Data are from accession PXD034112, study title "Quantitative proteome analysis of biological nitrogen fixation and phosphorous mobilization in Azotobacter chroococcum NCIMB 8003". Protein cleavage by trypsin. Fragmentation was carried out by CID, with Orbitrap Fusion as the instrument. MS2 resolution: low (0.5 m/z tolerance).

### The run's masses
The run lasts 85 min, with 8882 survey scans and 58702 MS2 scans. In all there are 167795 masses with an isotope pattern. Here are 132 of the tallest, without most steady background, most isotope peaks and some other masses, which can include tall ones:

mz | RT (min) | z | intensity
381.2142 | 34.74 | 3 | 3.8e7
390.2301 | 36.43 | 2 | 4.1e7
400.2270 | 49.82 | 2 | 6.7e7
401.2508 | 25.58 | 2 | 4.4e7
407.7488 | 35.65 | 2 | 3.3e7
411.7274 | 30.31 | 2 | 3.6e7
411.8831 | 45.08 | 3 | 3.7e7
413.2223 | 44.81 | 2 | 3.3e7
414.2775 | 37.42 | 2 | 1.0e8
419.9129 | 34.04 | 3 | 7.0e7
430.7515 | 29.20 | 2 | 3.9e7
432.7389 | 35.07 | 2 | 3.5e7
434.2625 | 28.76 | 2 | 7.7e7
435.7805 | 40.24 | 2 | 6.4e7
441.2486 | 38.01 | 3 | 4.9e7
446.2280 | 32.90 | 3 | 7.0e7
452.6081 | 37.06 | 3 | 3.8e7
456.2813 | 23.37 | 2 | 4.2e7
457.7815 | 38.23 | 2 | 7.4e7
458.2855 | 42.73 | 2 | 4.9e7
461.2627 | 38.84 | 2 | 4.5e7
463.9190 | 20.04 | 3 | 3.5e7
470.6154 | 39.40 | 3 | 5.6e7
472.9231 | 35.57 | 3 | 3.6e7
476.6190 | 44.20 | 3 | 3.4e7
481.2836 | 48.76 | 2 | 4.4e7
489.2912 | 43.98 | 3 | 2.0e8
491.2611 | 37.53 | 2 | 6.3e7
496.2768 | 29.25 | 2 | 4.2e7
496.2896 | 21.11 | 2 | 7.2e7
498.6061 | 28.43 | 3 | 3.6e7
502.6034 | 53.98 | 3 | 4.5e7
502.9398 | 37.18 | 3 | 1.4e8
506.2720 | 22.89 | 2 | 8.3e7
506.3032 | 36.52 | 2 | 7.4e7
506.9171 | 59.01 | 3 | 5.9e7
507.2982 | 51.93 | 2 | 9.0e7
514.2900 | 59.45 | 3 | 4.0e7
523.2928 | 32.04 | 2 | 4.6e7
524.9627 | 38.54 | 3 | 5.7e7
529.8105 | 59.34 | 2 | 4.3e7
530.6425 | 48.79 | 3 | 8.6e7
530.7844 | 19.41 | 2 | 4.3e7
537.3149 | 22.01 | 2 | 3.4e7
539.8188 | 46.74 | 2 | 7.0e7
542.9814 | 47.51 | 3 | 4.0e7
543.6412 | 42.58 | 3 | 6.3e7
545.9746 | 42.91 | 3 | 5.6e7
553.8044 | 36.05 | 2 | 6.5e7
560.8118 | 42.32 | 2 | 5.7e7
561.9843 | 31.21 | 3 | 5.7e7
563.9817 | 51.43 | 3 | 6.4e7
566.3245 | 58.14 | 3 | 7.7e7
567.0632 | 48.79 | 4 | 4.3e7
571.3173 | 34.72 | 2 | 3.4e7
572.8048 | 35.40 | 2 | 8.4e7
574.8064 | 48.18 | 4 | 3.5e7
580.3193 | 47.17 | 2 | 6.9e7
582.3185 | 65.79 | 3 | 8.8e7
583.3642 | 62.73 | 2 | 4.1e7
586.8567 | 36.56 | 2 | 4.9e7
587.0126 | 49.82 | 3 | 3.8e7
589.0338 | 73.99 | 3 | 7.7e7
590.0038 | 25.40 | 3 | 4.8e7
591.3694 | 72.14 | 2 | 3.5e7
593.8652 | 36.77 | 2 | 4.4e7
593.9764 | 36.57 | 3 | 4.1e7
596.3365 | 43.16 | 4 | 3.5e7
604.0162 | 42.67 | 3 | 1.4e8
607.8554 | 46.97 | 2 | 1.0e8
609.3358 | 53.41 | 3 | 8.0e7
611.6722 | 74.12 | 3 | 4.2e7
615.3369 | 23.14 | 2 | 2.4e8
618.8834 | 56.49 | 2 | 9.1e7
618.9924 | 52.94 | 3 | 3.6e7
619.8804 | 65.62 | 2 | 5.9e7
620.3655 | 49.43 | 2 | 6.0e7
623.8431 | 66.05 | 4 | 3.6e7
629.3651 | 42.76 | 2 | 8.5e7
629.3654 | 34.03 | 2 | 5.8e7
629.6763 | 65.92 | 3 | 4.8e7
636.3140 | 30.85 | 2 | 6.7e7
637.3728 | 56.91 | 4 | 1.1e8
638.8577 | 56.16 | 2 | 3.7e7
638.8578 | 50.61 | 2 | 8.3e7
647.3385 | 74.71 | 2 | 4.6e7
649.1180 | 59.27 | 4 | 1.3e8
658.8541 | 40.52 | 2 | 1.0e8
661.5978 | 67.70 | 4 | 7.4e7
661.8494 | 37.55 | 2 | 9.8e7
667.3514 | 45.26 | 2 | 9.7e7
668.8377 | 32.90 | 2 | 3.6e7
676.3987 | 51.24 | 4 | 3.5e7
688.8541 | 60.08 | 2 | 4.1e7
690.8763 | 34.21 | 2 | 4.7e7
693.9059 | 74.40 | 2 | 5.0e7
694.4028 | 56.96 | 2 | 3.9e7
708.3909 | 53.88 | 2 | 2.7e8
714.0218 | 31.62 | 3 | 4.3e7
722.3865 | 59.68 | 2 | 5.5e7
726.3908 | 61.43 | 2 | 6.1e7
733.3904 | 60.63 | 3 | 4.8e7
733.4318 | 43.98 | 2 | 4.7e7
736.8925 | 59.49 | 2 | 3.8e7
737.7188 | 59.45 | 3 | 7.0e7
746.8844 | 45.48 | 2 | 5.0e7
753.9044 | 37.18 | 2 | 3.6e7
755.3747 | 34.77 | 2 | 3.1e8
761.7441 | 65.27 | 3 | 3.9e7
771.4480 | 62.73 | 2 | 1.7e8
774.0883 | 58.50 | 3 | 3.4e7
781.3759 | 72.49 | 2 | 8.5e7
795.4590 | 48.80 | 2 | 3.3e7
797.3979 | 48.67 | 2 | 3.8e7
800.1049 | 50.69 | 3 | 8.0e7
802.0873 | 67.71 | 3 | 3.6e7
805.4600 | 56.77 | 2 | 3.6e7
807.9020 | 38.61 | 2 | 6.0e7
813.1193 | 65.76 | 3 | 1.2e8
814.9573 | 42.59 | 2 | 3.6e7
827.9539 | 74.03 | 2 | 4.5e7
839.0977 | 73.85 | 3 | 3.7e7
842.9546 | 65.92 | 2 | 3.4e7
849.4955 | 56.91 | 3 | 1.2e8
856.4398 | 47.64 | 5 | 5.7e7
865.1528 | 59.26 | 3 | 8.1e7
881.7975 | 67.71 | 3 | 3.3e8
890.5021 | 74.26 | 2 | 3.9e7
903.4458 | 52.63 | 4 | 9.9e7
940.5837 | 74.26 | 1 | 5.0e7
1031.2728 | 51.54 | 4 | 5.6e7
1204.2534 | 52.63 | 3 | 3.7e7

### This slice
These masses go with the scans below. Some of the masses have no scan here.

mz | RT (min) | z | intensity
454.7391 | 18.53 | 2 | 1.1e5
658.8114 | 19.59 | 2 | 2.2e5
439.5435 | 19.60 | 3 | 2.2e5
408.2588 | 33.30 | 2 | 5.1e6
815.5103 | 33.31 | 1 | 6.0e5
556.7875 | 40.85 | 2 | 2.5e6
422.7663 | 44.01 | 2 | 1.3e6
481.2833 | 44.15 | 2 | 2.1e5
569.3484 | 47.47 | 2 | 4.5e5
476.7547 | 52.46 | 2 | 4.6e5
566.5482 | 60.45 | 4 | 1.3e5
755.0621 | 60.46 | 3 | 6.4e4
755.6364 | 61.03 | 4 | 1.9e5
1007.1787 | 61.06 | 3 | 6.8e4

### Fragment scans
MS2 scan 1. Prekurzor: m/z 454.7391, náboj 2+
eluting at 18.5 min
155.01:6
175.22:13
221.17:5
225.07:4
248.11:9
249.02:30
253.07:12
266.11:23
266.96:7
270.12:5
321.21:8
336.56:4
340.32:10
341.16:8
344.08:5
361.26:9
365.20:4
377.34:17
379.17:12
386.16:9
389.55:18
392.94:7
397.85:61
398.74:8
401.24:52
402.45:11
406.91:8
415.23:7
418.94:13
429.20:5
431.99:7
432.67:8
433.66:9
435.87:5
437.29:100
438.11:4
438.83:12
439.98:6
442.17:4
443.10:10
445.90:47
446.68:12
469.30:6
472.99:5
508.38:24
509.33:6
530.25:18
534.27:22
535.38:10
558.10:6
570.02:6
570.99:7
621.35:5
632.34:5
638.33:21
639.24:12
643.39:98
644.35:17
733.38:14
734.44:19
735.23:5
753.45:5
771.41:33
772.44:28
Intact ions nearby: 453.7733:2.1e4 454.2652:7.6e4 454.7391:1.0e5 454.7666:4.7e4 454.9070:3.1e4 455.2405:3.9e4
Match: HQLEPER
Conf.: very strong
Annotated peaks: 175.22 y1, 248.11 b2-H2O, 266.11 b2, 361.26 b3-H2O, 379.17 b3, 401.24 y3, 445.90 prec-H2O++, 508.38 b4, 509.33 b4 13C, 530.25 y4, 643.39 y5, 644.35 y5 13C, 734.44 b6, 753.45 y6-H2O, 771.41 y6

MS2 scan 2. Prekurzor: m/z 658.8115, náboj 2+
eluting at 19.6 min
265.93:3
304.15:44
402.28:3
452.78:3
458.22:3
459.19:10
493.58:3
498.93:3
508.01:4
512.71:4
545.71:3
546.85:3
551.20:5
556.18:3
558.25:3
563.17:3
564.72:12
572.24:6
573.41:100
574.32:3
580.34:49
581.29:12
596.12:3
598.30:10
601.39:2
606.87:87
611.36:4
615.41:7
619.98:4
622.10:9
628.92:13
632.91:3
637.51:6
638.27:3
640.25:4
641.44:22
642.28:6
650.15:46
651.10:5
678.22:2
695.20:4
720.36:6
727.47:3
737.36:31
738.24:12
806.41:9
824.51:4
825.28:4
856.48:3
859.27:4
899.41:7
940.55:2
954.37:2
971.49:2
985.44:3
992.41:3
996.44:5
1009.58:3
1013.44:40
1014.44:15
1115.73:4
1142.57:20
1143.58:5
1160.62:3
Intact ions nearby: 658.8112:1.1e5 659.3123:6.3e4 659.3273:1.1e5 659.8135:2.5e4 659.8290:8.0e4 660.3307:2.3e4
Match: GAHAREDFEER
Conf.: very strong
Annotated peaks: 304.15 y2, 580.34 y4, 581.29 y4 13C, 650.15 prec-H2O++, 678.22 y5-NH3, 720.36 b7-NH3, 737.36 b7, 738.24 b7 13C, 806.41 y6-H2O, 985.44 a9, 996.44 b9-NH3, 1013.44 b9, 1014.44 b9 13C, 1142.57 b10, 1143.58 b10 13C

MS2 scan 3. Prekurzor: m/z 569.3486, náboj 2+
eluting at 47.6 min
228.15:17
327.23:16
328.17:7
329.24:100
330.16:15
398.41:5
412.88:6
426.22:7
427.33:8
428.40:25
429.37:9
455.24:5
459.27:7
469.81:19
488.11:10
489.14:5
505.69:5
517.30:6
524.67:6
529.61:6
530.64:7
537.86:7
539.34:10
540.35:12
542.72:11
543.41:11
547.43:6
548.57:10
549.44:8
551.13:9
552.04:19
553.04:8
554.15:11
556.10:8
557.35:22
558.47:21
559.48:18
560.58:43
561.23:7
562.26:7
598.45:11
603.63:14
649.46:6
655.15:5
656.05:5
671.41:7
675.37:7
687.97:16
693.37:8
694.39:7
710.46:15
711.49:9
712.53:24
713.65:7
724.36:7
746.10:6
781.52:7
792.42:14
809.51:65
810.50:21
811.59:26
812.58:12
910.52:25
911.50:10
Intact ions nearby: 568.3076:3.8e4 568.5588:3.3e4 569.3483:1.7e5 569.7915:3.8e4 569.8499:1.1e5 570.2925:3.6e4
Match: VQVVNGLVPGR
Conf.: very strong
Annotated peaks: 228.15 b2, 327.23 b3, 329.24 y3, 398.41 a4, 426.22 b4, 428.40 y4, 429.37 y4 13C, 540.35 b5, 560.58 prec-H2O++, 598.45 y6, 693.37 b7-NH3, 710.46 b7, 711.49 b7 13C, 712.53 y7, 713.65 y7 13C, 781.52 a8, 792.42 b8-NH3, 809.51 b8, 810.50 b8 13C, 811.59 y8, 812.58 y8 13C, 910.52 y9, 911.50 y9 13C

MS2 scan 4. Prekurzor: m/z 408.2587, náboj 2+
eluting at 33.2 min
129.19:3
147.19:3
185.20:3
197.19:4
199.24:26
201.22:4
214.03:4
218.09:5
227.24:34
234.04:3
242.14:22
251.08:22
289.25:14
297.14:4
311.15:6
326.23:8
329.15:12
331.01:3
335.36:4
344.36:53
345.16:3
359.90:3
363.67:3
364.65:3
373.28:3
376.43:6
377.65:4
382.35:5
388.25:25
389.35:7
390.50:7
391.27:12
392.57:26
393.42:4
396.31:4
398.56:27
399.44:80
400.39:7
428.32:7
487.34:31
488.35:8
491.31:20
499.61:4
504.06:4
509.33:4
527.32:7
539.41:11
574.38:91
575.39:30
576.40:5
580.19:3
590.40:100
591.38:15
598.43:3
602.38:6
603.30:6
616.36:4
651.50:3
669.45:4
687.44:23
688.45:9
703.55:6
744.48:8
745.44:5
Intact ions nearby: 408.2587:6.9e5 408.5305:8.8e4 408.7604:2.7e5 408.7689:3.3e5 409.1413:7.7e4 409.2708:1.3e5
Match: AGLSVVAAK
Conf.: very strong
Annotated peaks: 147.19 y1, 201.22 y2-NH3, 218.09 y2, 242.14 b3, 289.25 y3, 311.15 b4-H2O, 329.15 b4, 344.36 y7++, 388.25 y4, 389.35 y4 13C, 399.44 prec-H2O++, 428.32 b5, 487.34 y5, 488.35 y5 13C, 509.33 b6-H2O, 527.32 b6, 574.38 y6, 575.39 y6 13C, 598.43 b7, 687.44 y7, 688.45 y7 13C, 744.48 y8, 745.44 y8 13C

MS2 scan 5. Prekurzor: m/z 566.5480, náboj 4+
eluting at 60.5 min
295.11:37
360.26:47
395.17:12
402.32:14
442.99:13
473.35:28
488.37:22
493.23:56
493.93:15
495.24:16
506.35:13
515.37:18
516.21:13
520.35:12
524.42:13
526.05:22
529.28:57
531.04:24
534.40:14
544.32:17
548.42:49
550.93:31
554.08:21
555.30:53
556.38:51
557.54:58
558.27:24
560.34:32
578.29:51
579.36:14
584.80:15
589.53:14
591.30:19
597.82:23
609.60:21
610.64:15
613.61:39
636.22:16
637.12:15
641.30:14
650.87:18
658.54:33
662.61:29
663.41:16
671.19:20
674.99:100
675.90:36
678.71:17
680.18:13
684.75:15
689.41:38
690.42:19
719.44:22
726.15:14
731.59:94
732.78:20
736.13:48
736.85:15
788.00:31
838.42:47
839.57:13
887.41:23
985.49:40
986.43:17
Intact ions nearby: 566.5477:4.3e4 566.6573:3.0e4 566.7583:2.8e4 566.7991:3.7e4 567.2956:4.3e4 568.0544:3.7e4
Match: SKDGPTPKDYQMLLESIQGR
Conf.: strong
Annotated peaks: 360.26 y3, 473.35 y4, 560.34 y5, 609.60 b11++, 674.99 b12++, 689.41 y6, 690.42 y6 13C, 731.59 b13++, 788.00 b14++

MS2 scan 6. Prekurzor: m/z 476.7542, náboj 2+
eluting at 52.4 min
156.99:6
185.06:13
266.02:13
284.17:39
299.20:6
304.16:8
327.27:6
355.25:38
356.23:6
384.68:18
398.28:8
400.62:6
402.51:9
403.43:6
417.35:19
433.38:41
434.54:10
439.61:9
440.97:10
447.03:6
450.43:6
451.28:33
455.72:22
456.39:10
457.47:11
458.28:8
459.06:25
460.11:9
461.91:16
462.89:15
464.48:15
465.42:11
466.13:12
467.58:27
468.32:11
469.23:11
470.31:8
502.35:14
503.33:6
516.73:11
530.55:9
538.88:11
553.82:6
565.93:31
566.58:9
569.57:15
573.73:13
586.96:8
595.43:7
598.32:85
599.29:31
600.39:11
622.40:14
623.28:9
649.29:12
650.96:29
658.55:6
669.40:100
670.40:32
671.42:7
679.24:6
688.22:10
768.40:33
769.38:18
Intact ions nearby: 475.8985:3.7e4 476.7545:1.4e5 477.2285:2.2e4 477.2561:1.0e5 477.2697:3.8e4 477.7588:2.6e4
Match: SPVAFFER
Conf.: very strong
Annotated peaks: 185.06 b2, 284.17 b3, 304.16 y2, 327.27 a4, 355.25 b4, 356.23 b4 13C, 433.38 y7++, 451.28 y3, 502.35 b5, 503.33 b5 13C, 598.32 y4, 599.29 y4 13C, 649.29 b6, 669.40 y5, 670.40 y5 13C, 768.40 y6, 769.38 y6 13C

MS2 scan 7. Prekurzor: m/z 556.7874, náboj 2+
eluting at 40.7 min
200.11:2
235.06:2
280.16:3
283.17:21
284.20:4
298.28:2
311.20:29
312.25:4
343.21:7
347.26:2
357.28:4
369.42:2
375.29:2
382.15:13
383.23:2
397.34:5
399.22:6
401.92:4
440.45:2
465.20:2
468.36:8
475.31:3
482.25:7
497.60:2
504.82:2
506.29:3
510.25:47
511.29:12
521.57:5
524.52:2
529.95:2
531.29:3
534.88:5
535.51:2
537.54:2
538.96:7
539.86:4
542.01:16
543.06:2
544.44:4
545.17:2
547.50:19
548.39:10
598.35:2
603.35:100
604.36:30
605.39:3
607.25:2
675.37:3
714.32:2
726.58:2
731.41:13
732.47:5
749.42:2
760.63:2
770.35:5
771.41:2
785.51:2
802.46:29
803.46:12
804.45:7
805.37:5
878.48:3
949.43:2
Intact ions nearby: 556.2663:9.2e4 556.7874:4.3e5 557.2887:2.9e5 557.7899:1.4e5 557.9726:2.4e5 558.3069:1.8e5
Match: YFAQPYPAR
Conf.: very strong
Annotated peaks: 283.17 a2, 311.20 b2, 343.21 y3, 382.15 b3, 383.23 b3 13C, 401.92 y7++, 475.31 y8++, 482.25 a4, 506.29 y4, 510.25 b4, 511.29 b4 13C, 547.50 prec-H2O++, 603.35 y5, 604.36 y5 13C, 714.32 y6-NH3, 731.41 y6, 732.47 y6 13C, 770.35 b6, 771.41 b6 13C, 802.46 y7, 803.46 y7 13C

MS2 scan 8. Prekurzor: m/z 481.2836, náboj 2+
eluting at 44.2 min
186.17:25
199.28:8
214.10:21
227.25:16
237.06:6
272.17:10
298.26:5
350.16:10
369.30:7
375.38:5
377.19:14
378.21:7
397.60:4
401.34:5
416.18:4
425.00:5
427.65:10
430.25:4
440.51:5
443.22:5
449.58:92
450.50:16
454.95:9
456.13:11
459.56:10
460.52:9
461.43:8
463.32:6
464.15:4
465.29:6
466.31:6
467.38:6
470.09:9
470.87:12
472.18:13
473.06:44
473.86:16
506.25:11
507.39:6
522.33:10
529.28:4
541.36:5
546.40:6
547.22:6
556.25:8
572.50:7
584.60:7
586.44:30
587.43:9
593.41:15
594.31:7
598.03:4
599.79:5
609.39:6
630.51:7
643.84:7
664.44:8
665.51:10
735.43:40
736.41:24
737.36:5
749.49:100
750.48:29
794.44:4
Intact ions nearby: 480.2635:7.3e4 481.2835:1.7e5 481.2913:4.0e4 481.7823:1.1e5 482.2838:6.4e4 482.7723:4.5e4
Match: LLAASPSFR
Conf.: very strong
Annotated peaks: 199.28 a2, 227.25 b2, 298.26 b3, 369.30 b4, 456.13 b5, 472.18 prec-H2O++, 506.25 y4, 593.41 y5, 594.31 y5 13C, 664.44 y6, 735.43 y7, 736.41 y7 13C

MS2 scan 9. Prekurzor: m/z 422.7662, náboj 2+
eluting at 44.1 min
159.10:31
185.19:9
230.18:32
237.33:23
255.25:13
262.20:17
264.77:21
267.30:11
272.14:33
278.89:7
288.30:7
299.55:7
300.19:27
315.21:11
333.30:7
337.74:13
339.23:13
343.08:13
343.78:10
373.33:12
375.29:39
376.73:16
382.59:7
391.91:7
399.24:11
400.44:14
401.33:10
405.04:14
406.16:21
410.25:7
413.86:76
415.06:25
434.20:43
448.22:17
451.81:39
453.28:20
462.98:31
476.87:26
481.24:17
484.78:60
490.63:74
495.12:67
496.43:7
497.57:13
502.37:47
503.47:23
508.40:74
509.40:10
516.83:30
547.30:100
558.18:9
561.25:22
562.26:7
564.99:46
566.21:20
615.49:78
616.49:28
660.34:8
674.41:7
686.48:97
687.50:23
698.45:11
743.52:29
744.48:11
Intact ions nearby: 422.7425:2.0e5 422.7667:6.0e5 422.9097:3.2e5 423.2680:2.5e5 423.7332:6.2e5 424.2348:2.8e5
Match: TGAIEILK
Conf.: very strong
Annotated peaks: 159.10 b2, 230.18 b3, 343.78 y6++, 373.33 y3, 413.86 prec-H2O++, 502.37 y4, 615.49 y5, 616.49 y5 13C, 686.48 y6, 687.50 y6 13C, 698.45 b7, 743.52 y7, 744.48 y7 13C

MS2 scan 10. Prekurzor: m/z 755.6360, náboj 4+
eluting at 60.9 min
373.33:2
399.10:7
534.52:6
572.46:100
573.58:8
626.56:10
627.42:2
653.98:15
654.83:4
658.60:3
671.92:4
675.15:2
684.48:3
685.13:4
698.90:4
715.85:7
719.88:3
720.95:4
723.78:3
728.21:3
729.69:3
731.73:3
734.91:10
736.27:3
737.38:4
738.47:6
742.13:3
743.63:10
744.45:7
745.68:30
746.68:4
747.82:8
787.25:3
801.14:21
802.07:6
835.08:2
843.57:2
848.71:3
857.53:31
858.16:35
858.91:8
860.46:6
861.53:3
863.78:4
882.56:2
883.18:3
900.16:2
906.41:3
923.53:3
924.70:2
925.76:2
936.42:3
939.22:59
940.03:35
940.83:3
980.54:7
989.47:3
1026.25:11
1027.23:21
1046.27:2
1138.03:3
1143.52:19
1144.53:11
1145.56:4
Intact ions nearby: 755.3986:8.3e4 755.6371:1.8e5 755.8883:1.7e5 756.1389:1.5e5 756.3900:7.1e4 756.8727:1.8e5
Match: HAHLVKVSEEDLELLYPGEDPAAMAER
Conf.: strong
Annotated peaks: 572.46 y11++ or b15+++, 626.56 b16+++, 653.98 y12++, 745.68 y7, 746.68 y7 13C, 801.14 b14++, 857.53 b15++, 860.46 y8, 861.53 y8 13C, 939.22 b16++, 989.47 y9, 1143.52 y11, 1144.53 y11 13C

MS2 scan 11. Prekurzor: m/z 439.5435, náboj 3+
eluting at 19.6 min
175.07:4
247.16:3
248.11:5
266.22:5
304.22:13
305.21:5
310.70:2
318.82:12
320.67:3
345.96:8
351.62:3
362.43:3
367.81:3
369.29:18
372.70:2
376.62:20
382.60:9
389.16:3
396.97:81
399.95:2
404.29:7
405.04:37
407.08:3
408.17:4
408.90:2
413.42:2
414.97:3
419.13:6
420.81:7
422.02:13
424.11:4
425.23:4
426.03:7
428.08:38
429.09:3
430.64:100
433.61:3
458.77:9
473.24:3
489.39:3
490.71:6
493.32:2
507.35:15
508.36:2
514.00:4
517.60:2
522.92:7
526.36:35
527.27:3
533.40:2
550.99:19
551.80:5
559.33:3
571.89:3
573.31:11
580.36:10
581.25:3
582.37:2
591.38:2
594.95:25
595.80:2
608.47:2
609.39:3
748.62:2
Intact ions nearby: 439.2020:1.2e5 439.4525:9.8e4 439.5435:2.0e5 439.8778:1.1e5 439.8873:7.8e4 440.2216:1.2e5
Match: GAHAREDFEER
Conf.: very strong
Annotated peaks: 175.07 y1, 266.22 b3, 304.22 y2, 369.29 b7++, 396.97 y9+++, 493.32 b5, 507.35 b9++, 526.36 y8++, 580.36 y4, 581.25 y4 13C, 594.95 y9++

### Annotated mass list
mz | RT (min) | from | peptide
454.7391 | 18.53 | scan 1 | HQLEPER
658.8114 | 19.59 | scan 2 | GAHAREDFEER
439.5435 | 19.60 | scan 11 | GAHAREDFEER
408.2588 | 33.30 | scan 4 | AGLSVVAAK
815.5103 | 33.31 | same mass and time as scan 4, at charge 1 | AGLSVVAAK
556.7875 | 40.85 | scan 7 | YFAQPYPAR
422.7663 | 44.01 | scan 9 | TGAIEILK
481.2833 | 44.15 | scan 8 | LLAASPSFR
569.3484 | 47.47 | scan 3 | VQVVNGLVPGR
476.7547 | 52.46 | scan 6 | SPVAFFER
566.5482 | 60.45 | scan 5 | SKDGPTPKDYQMLLESIQGR
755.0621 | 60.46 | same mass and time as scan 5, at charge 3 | SKDGPTPKDYQMLLESIQGR
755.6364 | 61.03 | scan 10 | HAHLVKVSEEDLELLYPGEDPAAMAER
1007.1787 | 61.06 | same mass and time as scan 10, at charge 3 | HAHLVKVSEEDLELLYPGEDPAAMAER